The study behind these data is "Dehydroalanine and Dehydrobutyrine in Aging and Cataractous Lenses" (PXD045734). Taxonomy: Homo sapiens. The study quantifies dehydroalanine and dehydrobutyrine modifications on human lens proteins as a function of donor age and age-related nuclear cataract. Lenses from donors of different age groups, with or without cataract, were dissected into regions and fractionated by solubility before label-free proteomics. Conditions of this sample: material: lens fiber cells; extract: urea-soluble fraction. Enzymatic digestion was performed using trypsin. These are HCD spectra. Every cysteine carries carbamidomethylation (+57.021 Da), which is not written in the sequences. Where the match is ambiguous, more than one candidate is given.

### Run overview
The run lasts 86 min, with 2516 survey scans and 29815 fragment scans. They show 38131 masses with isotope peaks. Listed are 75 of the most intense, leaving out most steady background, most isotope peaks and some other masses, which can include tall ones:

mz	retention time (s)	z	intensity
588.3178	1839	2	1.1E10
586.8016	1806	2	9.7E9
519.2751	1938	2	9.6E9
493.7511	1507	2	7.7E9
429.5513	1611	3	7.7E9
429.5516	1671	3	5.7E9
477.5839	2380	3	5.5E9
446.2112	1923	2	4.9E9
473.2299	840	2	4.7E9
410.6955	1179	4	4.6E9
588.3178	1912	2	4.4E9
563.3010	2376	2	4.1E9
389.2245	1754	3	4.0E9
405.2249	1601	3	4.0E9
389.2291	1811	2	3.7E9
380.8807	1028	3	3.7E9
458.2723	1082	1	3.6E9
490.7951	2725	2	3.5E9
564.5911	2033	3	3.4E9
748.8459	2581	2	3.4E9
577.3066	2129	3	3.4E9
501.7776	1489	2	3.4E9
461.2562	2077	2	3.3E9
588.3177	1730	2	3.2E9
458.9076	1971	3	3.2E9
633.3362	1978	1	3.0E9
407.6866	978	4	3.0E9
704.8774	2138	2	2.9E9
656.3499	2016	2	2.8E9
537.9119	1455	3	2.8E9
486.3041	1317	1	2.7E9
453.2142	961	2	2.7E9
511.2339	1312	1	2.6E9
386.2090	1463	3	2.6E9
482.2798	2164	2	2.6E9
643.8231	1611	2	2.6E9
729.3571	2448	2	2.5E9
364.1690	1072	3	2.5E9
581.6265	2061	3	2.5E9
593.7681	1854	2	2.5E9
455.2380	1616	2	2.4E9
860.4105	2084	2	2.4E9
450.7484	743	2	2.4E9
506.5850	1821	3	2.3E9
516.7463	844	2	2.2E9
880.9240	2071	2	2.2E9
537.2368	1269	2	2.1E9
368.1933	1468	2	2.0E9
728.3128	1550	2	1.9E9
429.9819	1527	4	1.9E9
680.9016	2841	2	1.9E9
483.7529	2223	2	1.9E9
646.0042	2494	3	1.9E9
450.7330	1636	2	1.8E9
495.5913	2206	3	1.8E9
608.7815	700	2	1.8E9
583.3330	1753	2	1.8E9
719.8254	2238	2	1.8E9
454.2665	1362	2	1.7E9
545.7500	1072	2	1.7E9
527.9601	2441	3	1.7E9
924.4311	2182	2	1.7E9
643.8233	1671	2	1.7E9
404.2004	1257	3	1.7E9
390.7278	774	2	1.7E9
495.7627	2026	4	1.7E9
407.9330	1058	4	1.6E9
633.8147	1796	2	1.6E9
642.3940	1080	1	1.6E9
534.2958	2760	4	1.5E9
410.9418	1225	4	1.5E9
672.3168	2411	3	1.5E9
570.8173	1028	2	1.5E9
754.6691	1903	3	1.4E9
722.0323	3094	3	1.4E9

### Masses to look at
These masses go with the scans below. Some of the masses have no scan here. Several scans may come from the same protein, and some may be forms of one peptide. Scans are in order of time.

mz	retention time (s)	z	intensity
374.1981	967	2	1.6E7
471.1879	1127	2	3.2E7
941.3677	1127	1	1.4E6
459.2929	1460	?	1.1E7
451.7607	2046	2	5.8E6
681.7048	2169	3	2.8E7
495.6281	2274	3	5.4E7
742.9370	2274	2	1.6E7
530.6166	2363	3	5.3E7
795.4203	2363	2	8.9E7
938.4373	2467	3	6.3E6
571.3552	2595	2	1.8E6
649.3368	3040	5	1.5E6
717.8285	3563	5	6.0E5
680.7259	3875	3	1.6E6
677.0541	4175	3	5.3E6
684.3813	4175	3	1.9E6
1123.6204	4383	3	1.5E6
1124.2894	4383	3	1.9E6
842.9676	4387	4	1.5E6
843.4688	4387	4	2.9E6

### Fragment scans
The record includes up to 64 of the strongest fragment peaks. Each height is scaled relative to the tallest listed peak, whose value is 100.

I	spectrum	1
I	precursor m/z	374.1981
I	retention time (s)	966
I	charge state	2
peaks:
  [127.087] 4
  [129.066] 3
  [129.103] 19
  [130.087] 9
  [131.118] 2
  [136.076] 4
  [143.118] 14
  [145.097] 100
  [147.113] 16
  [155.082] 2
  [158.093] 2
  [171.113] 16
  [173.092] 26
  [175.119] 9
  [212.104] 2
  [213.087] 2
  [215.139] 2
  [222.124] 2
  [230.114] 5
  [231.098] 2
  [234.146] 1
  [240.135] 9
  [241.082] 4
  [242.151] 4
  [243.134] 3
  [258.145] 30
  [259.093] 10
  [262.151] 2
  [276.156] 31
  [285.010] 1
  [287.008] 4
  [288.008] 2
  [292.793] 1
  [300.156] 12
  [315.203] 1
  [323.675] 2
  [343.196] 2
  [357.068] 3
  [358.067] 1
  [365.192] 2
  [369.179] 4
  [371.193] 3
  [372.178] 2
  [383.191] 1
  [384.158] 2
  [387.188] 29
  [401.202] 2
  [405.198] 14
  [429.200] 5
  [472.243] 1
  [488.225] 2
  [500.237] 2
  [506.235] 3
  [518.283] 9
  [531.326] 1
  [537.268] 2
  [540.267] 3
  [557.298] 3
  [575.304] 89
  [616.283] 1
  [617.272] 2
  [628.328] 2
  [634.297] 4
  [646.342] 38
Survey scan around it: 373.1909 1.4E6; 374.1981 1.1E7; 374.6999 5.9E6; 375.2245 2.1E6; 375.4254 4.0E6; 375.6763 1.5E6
Peptide: TAGLEEK 0.99
Ion assignments: 145.097: a2, 575.304: y5, 646.342: y6, 276.156: y2, 258.145: y2-18, 387.188: y3-18, 173.092: b2, 129.103: y1-18, 171.113: int. GL, 147.113: y1, 143.118: int. GL-28, 405.198: y3, 300.156: int. GLE, 259.093: int. EE, 130.087: y1-17, 518.283: y4, 230.114: b3, 429.200: int. GLEE, 241.082: int. EE-18, 242.151: int. AGL, 371.193: int. AGLE, 243.134: int. LE, 557.298: y5-18, 129.066: int. AG, 628.328: y6-18, 231.098: int. EE-28, 372.178: int. LEE, 212.104: b3-18, 365.192: precursor-18^2, 215.139: int. LE-28, 323.675: y6^2, 343.196: b4, 155.082: b2-18, 472.243: b5, 315.203: a4

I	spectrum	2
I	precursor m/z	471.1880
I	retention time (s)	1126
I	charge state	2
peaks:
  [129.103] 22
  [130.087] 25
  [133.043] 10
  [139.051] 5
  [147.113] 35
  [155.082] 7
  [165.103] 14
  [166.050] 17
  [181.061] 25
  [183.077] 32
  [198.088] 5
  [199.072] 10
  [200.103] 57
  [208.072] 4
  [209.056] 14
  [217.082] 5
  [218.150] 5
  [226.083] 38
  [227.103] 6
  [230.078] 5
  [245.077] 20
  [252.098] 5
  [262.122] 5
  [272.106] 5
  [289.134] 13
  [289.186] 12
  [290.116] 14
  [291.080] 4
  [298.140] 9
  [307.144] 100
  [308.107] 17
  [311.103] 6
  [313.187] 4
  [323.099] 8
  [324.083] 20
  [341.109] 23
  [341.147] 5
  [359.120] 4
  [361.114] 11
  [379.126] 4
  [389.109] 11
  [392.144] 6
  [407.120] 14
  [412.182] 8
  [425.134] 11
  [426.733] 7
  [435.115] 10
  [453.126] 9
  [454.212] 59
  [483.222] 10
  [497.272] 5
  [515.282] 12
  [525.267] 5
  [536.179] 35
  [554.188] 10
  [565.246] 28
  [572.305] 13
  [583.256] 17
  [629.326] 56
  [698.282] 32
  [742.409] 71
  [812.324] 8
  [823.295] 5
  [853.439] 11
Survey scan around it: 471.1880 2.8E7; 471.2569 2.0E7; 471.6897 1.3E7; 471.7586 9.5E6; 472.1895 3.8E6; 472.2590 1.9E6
Peptide: ENDEFCK 0.99
Ion assignments: 307.144: y2, 454.212: y3, 226.083: b2-18, 147.113: y1, 698.282: y5, 565.246: y4-18, 130.087: y1-17, 341.109: b3-18, 129.103: y1-18, 583.256: y4, 290.116: y2-17, 289.134: y2-18, 133.043: imm C(cam), 812.324: y6, 392.144: int. DEF, 359.120: b3
Likely co-fragmented peptide: AQLGGPEAAK, 2+, precursor 471.26. Ions: 200.103: b2, 218.150: y2, 289.186: y3, 313.187: b3, 515.282: y5, 572.305: y6, 629.326: y7, 742.409: y8

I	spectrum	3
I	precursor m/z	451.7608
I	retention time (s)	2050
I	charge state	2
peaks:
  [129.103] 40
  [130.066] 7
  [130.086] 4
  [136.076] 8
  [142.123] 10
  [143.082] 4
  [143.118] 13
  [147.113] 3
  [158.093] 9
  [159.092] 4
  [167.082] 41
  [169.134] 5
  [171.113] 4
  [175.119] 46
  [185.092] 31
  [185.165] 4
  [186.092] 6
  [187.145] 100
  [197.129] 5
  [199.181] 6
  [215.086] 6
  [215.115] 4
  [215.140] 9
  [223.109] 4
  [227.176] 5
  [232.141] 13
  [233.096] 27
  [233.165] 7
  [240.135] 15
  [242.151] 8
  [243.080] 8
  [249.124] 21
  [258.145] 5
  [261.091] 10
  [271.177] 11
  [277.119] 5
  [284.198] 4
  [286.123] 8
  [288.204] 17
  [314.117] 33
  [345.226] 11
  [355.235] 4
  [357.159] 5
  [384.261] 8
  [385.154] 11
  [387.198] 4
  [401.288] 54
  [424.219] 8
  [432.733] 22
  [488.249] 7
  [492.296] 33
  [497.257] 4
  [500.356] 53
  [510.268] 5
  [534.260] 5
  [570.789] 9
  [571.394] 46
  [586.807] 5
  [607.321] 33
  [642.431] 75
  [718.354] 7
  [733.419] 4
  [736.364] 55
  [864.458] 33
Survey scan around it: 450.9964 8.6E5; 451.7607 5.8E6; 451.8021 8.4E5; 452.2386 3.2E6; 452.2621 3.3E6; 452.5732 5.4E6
Peptide: Q[Deamidated]MAAVLLR 0.99
Ion assignments: 642.431: y6, 401.288: y3, 500.356: y4, 175.119: y1, 571.394: y5, 314.117: b3-18, 233.096: a2, 288.204: y2, 271.177: y2-17, 385.154: b4-18, 261.091: b2, 158.093: y1-17, 242.151: int. AAV, 243.080: b2-18, 384.261: y3-17, 355.235: int. AAVL, 284.198: int. AVL

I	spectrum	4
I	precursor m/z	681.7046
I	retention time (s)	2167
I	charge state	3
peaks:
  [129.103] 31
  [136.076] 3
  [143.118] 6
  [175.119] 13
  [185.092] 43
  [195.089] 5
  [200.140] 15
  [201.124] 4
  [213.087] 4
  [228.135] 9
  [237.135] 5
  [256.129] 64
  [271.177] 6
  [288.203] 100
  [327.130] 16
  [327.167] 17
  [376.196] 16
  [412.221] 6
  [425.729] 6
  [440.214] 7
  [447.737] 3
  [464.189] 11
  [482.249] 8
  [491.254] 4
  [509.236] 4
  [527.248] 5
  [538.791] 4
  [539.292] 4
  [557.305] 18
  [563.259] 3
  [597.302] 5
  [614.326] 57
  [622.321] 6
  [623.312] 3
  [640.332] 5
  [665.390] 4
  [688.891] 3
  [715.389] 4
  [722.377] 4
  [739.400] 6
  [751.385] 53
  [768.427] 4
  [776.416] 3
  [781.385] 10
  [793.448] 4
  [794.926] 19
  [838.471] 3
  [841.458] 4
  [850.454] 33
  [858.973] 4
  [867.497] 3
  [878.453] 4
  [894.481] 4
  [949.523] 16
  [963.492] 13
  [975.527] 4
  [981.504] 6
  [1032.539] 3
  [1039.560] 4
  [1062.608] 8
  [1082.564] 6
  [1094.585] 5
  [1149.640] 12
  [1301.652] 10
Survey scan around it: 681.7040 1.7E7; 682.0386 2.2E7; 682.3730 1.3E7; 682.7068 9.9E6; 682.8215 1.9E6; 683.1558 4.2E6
Peptide: [Carbamyl]-AAAAKPNNLSLVVHGPGDLR 0.75
Ion assignments: 288.203: y2, 614.326: y6, 751.385: y7, 850.454: y8, 557.305: y5, 949.523: y9, 376.196: y7^2, 327.130: int. GPGD, 200.140: int. AK, 175.119: y1, 1149.640: y11, 228.135: int. NL, 1062.608: y10, 981.504: b10, 425.729: y8^2, 271.177: y2-17, 195.089: int. HG, 597.302: y6-17, 237.135: int. VH, 878.453: b18^2, 894.481: b9, 539.292: y5-18, 201.124: int. LS, 538.791: b11-18^2, 688.891: y13^2

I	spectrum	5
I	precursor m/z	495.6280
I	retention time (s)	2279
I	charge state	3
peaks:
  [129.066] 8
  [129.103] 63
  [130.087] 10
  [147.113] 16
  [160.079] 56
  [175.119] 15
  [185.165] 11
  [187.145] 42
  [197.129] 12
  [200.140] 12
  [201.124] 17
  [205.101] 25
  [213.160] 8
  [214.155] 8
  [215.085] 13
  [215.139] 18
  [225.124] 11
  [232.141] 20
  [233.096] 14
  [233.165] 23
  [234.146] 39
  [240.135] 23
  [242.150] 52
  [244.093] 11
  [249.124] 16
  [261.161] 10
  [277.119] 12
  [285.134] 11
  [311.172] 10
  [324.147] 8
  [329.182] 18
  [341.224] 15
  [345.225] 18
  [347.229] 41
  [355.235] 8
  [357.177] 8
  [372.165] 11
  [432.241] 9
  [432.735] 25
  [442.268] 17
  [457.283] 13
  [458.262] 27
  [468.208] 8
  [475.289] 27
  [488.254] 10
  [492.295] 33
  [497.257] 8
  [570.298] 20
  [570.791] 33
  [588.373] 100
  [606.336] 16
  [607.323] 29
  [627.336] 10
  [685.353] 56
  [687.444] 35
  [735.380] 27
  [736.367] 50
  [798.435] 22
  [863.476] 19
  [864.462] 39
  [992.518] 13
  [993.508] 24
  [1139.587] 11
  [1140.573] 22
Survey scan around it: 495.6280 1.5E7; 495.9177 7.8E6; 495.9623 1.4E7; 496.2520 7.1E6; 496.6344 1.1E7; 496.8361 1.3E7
Peptide: AKEIGADLVLQISK 0.99
Ion assignments: 588.373: y5, 129.103: y1-18, 685.353: b7, 242.150: int. IGA, 347.229: y3, 234.146: y2, 687.444: y6, 475.289: y4, 458.262: y4-17, 798.435: b8, 329.182: b3, 442.268: b4, 147.113: y1, 457.283: y4-18, 200.140: b2, 244.093: int. GAD, 311.172: b3-18, 130.087: y1-17, 355.235: int. LQI, 357.177: int. IGAD
Likely co-fragmented peptide: MTIFEKENFIGR, 3+, precursor 495.59. Ions: 175.119: y1, 232.141: y2, 233.096: b2, 345.225: y3, 492.295: y4, 606.336: y5, 735.380: y6, 863.476: y7, 992.518: y8, 1139.587: y9

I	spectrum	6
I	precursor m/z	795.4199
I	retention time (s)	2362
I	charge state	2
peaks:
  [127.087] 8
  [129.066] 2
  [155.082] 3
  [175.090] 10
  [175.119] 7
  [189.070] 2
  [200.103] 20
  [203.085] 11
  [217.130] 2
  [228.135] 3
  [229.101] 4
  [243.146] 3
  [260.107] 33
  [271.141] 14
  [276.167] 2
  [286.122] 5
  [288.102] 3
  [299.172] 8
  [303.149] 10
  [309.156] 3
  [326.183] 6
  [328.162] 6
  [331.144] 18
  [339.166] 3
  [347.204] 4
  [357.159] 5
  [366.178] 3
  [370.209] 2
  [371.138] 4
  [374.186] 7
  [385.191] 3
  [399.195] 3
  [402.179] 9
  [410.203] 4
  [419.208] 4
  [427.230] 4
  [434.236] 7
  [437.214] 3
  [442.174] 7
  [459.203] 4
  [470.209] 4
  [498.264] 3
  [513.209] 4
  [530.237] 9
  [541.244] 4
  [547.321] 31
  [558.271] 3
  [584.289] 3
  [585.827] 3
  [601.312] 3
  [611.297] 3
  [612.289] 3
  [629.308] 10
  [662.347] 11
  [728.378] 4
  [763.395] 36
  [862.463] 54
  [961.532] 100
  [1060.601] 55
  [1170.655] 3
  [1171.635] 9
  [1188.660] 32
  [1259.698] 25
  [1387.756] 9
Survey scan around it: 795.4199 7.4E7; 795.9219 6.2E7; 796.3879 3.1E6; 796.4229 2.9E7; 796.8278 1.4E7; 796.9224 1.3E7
Peptide: AMGAAQVVVTDLSATR 0.99
Ion assignments: 961.532: y9, 1060.601: y10, 862.463: y8, 763.395: y7, 260.107: b3, 1188.660: y11, 547.321: y5, 1259.698: y12, 200.103: int. AQ, 331.144: b4, 271.141: int. AAQ, 203.085: b2, 662.347: y6, 175.090: a2, 303.149: a4, 629.308: b7, 1387.756: y14, 402.179: b5, 1171.635: y11-17, 530.237: b6, 299.172: int. AQV, 374.186: a5, 434.236: y4, 175.119: y1, 328.162: int. GAAQ, 513.209: b6-17, 728.378: b8, 347.204: y3, 585.827: y11-18^2, 228.135: int. QV, 1170.655: y11-18, 601.312: a7, 611.297: b7-18, 370.209: int. AAQV, 276.167: y2, 129.066: int. GA, 189.070: int. MG

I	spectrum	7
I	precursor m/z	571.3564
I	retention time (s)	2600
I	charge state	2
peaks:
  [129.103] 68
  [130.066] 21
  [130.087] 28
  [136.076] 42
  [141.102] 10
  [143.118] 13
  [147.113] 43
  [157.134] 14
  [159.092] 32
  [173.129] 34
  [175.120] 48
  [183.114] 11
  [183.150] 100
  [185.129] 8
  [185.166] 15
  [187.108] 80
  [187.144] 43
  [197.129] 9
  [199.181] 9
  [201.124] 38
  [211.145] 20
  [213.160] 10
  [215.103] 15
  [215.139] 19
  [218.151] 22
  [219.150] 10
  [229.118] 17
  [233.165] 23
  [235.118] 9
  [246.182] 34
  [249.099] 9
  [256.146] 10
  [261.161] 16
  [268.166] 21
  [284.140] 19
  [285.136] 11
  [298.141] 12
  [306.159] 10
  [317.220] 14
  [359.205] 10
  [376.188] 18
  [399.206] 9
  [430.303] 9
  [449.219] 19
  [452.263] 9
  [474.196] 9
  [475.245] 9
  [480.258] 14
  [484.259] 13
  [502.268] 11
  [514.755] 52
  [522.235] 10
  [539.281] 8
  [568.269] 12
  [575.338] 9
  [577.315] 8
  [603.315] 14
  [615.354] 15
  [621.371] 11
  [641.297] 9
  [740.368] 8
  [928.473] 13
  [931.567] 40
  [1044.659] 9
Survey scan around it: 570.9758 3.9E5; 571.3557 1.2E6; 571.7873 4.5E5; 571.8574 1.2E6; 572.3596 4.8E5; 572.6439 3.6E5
Peptide: PIGMVTLLVAK 0.99
Ion assignments: 183.150: a2, 129.103: y1-18, 147.113: y1, 931.567: y9, 201.124: y2-17, 130.087: y1-17, 218.151: y2, 268.166: b3, 211.145: b2, 317.220: y3, 399.206: b4, 1044.659: y10, 430.303: y4

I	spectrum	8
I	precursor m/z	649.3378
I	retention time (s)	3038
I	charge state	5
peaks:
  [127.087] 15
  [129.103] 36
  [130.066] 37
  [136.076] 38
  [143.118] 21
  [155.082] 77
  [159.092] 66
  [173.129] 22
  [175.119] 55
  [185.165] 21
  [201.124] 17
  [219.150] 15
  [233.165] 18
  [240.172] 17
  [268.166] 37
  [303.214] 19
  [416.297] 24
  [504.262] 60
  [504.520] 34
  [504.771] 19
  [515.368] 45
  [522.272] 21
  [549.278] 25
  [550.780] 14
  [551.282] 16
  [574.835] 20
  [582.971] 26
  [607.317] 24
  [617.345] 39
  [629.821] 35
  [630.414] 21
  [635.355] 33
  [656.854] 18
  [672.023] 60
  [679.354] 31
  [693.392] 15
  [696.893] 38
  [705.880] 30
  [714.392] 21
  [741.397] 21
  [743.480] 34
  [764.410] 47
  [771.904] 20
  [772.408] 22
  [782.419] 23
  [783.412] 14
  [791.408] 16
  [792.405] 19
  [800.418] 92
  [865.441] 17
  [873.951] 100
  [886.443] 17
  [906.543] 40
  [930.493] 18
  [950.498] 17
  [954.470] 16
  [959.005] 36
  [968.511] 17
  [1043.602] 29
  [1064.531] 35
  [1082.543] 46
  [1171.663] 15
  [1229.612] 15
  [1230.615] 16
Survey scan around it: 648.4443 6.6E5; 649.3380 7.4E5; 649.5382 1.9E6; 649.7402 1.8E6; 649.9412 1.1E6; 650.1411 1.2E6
Peptide: EAALHIFWNFPGIFGN[Deamidated]QQQHYLDVIKR 0.90
Ion assignments: 873.951: y14^2, 800.418: y13^2, 155.082: int. PG, 159.092: imm W, 504.262: b5-18, 672.023: y17^3, 175.119: y1, 764.410: b7-18, 1082.543: b9, 515.368: y4, 906.543: y7, 617.345: b6-18, 136.076: imm Y, 268.166: int. PGI, 959.005: y16^2, 1064.531: b9-18, 743.480: y6, 635.355: b6, 705.880: y11-17^2, 1043.602: y8, 582.971: y14^3, 416.297: y3, 782.419: b7, 772.408: y12^2 M+1, 714.392: y11^2, 522.272: b5, 771.904: y12^2, 303.214: y2, 930.493: y15^2, 865.441: y14-17^2, 968.511: b8, 950.498: b8-18, 791.408: y13-18^2, 1230.615: b10 M+1, 1229.612: b10, 127.087: int. PG-28, 1171.663: y9

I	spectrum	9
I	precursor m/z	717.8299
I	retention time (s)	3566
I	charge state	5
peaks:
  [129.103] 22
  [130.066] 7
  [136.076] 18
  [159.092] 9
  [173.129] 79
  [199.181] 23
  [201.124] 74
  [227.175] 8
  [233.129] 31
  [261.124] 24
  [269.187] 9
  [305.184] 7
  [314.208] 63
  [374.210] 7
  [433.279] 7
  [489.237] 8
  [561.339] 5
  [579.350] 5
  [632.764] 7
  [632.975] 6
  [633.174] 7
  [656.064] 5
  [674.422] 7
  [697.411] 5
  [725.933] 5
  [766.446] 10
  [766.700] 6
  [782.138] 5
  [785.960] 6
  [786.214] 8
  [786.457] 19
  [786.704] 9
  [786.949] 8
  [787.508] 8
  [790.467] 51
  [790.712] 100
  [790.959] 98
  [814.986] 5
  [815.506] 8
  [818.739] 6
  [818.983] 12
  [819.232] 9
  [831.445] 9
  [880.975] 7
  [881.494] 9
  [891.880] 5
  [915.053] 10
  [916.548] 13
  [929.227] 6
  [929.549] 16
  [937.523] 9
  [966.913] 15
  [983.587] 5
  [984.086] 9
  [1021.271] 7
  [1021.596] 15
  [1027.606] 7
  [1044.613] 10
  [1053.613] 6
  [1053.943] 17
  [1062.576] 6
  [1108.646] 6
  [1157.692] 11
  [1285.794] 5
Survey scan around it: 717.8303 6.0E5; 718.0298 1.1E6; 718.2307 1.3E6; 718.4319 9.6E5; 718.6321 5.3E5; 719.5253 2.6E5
Peptide: SLLIPYLDNLVKHLHSIMVLKLQELIQKGTK 0.90
Ion assignments: 173.129: a2, 201.124: b2, 314.208: b3, 129.103: y1-18, 136.076: imm Y, 1053.943: y27^3 M+1, 1021.596: y26^3 M+1, 966.913: y25^3, 916.548: y8, 1157.692: y10, 915.053: y16^2, 1044.613: y9, 984.086: y17^2 M+1, 489.237: int. PYLD, 787.508: y7, 1021.271: y26^3, 374.210: int. IPY, 674.422: y6, 433.279: y4, 305.184: y3, 1053.613: y27^3, 1108.646: y19^2, 1285.794: y11, 814.986: y14^2, 561.339: y5, 579.350: y10^2, 983.587: y17^2, 656.064: y17^3, 782.138: y20^3

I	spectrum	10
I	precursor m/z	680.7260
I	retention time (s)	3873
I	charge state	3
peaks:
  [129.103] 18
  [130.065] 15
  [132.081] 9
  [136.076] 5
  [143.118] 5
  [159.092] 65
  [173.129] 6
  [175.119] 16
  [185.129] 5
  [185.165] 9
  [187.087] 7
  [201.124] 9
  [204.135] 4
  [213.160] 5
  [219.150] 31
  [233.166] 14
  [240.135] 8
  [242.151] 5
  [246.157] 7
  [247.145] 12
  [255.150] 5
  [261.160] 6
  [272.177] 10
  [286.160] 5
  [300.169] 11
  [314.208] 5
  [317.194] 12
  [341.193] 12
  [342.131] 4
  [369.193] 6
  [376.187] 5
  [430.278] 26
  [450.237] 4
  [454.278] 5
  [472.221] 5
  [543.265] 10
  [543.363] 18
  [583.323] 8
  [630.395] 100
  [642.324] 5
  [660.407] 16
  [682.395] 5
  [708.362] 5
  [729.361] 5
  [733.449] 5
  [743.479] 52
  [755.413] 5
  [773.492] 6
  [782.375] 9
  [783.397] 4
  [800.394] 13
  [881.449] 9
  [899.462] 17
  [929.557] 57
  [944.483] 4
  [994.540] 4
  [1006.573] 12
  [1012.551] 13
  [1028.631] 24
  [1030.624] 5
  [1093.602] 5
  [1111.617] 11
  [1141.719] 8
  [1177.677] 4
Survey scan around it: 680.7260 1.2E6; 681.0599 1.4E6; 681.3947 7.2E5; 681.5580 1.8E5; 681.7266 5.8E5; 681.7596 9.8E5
Peptide: EKDGLWAVLVWLSIIAAR 0.99
Ion assignments: 630.395: y6, 159.092: imm W, 929.557: y8, 743.479: y7, 430.278: y4, 1028.631: y9, 543.363: y5, 899.462: b8, 175.119: y1, 1012.551: b9, 800.394: b7, 317.194: y3, 300.169: y3-17, 1111.617: b10, 881.449: b8-18, 201.124: int. LS, 782.375: b7-18, 185.165: int. VL-28, 240.135: b2-18, 1141.719: y10, 187.087: b3^2, 246.157: y2, 173.129: int. LS-28, 213.160: int. VL, 185.129: int. IA, 729.361: b6, 472.221: int. DGLW, 314.208: int. LSI, 1093.602: b10-18, 994.540: b9-18, 450.237: b8^2

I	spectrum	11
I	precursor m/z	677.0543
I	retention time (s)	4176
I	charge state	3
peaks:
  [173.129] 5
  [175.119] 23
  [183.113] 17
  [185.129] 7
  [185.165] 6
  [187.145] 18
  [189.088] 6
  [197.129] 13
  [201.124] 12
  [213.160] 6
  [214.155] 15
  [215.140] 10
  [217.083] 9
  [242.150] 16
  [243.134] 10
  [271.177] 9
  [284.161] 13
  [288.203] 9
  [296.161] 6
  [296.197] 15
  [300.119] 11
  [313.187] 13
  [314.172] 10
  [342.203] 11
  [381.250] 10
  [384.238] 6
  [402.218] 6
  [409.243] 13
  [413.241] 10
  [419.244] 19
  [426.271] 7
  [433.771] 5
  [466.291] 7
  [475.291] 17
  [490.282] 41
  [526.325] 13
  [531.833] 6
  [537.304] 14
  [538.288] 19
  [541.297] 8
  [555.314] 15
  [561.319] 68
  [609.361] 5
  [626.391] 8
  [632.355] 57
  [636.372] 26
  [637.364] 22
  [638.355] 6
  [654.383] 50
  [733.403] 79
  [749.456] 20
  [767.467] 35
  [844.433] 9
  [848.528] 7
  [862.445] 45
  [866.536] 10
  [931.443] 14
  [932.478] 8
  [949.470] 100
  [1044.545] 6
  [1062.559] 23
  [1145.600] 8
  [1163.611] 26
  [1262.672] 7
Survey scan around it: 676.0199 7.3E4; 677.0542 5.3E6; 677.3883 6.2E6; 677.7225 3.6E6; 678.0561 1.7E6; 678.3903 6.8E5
Peptide: QLALEVIVTLSETAAAMLR 0.99
Ion assignments: 949.470: y9, 733.403: y7, 561.319: y5, 632.355: y6, 654.383: b6, 862.445: y8, 490.282: y4, 767.467: b7, 636.372: b6-18, 1163.611: y11, 1062.559: y10, 175.119: y1, 749.456: b7-18, 419.244: y3, 538.288: b5-17, 187.145: int. TL-28, 183.113: int. VT-18, 242.150: b2, 214.155: a2, 555.314: b5, 537.304: b5-18, 313.187: b3, 197.129: int. TL-18, 409.243: b4-17, 201.124: int. VT, 342.203: int. LEV, 314.172: int. ALE, 866.536: b8, 243.134: int. LE, 215.140: int. TL, 413.241: int. ALEV, 288.203: y2, 271.177: y2-17, 217.083: int. SE, 844.433: y8-18, 1145.600: y11-18, 626.391: a6, 848.528: b8-18, 1262.672: y12, 426.271: b4, 185.129: int. LA, 213.160: int. VI, 1044.545: y10-18, 402.218: y3-17, 296.161: b3-17, 185.165: int. VI-28, 189.088: int. SE-28, 173.129: int. VT-28

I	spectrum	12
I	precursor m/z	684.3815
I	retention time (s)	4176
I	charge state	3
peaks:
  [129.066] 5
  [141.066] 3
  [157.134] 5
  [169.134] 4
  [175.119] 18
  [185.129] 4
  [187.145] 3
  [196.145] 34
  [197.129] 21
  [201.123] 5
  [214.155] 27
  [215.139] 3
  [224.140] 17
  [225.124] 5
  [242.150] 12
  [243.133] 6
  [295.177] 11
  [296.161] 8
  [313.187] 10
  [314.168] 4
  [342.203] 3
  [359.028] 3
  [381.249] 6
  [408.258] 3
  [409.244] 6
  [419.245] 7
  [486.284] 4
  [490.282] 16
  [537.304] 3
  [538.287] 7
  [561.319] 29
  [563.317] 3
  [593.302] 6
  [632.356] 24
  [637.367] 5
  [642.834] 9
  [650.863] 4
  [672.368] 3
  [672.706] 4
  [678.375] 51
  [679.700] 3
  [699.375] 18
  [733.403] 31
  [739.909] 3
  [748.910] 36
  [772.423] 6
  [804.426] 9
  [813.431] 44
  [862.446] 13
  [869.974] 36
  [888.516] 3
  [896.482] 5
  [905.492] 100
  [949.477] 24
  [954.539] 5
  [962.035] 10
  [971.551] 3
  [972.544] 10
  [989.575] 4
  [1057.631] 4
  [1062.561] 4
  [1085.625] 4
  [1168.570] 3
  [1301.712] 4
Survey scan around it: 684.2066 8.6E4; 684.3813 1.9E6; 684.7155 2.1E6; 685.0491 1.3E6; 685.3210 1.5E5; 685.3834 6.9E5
Peptide: no confident match

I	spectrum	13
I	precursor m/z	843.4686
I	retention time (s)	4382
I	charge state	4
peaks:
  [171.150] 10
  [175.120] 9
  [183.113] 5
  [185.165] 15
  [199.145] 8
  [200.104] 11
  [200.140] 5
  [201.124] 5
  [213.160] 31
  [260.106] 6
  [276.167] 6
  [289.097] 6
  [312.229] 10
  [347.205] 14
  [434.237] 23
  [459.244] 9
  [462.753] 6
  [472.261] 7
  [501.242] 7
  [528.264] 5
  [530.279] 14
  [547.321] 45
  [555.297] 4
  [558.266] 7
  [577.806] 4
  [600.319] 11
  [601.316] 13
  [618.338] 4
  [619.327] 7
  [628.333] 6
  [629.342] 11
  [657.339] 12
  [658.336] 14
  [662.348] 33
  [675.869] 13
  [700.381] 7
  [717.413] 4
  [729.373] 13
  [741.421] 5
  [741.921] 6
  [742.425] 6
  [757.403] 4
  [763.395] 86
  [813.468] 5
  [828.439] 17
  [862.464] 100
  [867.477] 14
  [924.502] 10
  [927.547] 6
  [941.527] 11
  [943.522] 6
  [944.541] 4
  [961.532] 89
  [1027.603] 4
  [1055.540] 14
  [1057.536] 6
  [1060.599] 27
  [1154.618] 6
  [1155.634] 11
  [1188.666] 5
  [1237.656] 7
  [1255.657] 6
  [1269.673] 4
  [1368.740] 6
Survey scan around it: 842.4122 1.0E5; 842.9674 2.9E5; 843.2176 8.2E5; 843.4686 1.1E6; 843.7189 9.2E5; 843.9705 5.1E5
Peptide: VLVCGAGPIGMVTLLVAKAMGAAQVVVTDLSATR at M+2 0.99
Ion assignments: 862.464: y8, 961.532: y9, 763.395: y7, 547.321: y5, 662.348: y6, 213.160: b2, 1060.599: y10, 434.237: y4, 185.165: a2, 347.205: y3, 1055.540: b11, 658.336: b7 M+1, 867.477: b9, 657.339: b7, 600.319: b6, 629.342: a7, 200.104: int. AQ, 924.502: b10, 171.150: int. VV-28, 312.229: b3, 175.120: y1, 199.145: int. VV, 1237.656: b13-18, 472.261: b4, 289.097: int. CGA, 1255.657: b13, 1154.618: b12, 260.106: int. VC, 1368.740: b14, 276.167: y2, 943.522: y9-18, 1188.666: y11, 200.140: int. AK, 201.124: int. VT, 183.113: int. VT-18

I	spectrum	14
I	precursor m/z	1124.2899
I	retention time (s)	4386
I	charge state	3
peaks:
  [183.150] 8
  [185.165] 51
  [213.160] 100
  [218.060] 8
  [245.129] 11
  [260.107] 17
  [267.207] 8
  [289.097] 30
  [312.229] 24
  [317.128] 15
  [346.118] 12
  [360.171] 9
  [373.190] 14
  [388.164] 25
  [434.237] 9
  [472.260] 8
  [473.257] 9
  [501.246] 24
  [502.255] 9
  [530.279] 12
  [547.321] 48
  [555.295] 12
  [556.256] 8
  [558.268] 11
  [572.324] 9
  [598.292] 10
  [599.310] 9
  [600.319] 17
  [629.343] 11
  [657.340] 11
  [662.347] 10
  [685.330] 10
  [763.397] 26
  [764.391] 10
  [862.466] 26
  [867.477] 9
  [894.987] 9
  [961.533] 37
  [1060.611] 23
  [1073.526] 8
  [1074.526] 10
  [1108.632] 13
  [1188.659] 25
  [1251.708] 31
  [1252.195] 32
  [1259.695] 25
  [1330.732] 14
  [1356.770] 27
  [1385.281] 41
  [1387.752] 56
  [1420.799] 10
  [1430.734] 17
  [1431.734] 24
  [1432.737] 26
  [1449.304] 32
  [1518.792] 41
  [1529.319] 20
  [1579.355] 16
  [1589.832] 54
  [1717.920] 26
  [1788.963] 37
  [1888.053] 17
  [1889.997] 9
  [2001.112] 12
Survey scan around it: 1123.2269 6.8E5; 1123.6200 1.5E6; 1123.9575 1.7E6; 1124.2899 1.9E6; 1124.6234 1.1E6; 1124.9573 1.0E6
Peptide: VLVCGAGPIGMVTLLVAKAMGAAQVVVTDLSATR at M+2 0.99
Ion assignments: 213.160: b2, 1387.752: y14, 1589.832: y16, 185.165: a2, 547.321: y5, 1385.281: y28^2, 1518.792: y15, 1788.963: y18, 961.533: y9, 1449.304: y30^2, 1251.708: y25^2, 289.097: int. CGA, 1356.770: y27^2, 763.397: y7, 862.466: y8, 1717.920: y17, 388.164: int. VCGA, 1188.659: y11, 1259.695: y12, 312.229: b3, 1060.611: y10, 1529.319: y31^2, 600.319: b6, 260.107: int. VC, 1888.053: y19, 317.128: int. VCG, 373.190: int. LVC, 1330.732: y13, 346.118: int. CGAG, 2001.112: y20, 657.340: b7, 629.343: a7, 662.347: y6, 1420.799: y29^2, 894.987: y18^2, 572.324: a6, 434.237: y4, 867.477: b9, 218.060: int. CG, 472.260: b4

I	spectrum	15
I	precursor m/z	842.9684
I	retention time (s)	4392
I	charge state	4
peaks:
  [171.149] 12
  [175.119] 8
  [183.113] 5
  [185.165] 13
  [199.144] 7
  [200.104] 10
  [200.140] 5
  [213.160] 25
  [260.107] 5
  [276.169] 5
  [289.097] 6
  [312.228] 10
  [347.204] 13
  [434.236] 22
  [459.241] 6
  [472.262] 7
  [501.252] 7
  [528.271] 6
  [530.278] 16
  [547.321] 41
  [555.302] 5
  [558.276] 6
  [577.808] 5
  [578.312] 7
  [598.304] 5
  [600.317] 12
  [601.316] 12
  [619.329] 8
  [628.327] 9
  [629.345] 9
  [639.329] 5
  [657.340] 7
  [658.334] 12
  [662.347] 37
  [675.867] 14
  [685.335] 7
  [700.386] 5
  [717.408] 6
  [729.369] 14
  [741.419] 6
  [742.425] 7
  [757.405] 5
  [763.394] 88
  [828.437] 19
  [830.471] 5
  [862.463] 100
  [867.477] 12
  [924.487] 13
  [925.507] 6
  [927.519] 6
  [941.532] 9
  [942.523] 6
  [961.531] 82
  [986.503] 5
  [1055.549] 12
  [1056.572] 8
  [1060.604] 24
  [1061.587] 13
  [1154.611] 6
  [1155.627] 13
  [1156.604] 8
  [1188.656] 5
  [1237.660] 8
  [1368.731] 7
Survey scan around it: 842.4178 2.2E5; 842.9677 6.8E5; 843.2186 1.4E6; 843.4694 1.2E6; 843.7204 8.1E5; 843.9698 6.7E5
Relative to scan 6, the neutral mass is about 1779.02 Da heavier. Recurring here: scan 6's y4, y5, y6, y7, y8, y9, y10 and y11.
Peptide: VLVCGAGPIGMVTLLVAKAMGAAQVVVTDLSATR 0.99
Ion assignments: 862.463: y8, 763.394: y7, 961.531: y9, 547.321: y5, 662.347: y6, 213.160: b2, 1060.604: y10, 434.236: y4, 347.204: y3, 185.165: a2, 1055.549: b11, 600.317: b6, 867.477: b9, 171.149: int. VV-28, 200.104: int. AQ, 312.228: b3, 629.345: a7, 175.119: y1, 199.144: int. VV, 657.340: b7, 1368.731: b14, 472.262: b4, 289.097: int. CGA, 1154.611: b12, 200.140: int. AK, 276.169: y2, 1188.656: y11, 260.107: int. VC, 639.329: b7-18

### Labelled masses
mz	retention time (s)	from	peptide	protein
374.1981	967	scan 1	TAGLEEK	IPO5
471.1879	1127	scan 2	ENDEFCK	SORD
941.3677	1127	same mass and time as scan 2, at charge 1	ENDEFCK	SORD
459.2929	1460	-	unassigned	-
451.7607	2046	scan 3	Q[Deamidated]MAAVLLR	IPO5
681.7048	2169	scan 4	[Carbamyl]-AAAAKPNNLSLVVHGPGDLR (uncertain)	SORD, if the peptide is right
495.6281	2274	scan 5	AKEIGADLVLQISK	SORD
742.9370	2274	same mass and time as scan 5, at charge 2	AKEIGADLVLQISK	SORD
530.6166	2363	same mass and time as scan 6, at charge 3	AMGAAQVVVTDLSATR	SORD
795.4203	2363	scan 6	AMGAAQVVVTDLSATR	SORD
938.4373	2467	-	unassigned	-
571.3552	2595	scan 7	PIGMVTLLVAK	SORD
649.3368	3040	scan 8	EAALHIFWNFPGIFGN[Deamidated]QQQHYLDVIKR	IPO5
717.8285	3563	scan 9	SLLIPYLDNLVKHLHSIMVLKLQELIQKGTK	IPO5
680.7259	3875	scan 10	EKDGLWAVLVWLSIIAAR	PGM5
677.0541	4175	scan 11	QLALEVIVTLSETAAAMLR	IPO5
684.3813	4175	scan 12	unassigned	-
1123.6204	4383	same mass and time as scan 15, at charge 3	VLVCGAGPIGMVTLLVAKAMGAAQVVVTDLSATR	SORD
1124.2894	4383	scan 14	VLVCGAGPIGMVTLLVAKAMGAAQVVVTDLSATR at M+2	SORD
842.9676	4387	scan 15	VLVCGAGPIGMVTLLVAKAMGAAQVVVTDLSATR	SORD
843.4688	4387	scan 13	VLVCGAGPIGMVTLLVAKAMGAAQVVVTDLSATR at M+2	SORD

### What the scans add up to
- Scans 1, 3, 8, 9 and 11: 5 peptides of Importin-5 (IPO5, O00410). These scans cover residues 60-67, 149-175, 277-295, 476-506 and 672-678 of its 1097 residues.
- Scans 2, 5, 6, 7, 13, 14 and 15: 5 peptides of Sorbitol dehydrogenase (SORD, Q00796). These scans cover residues 101-107, 176-209 and 213-226 of its 357 residues. Scan 4 may belong here too.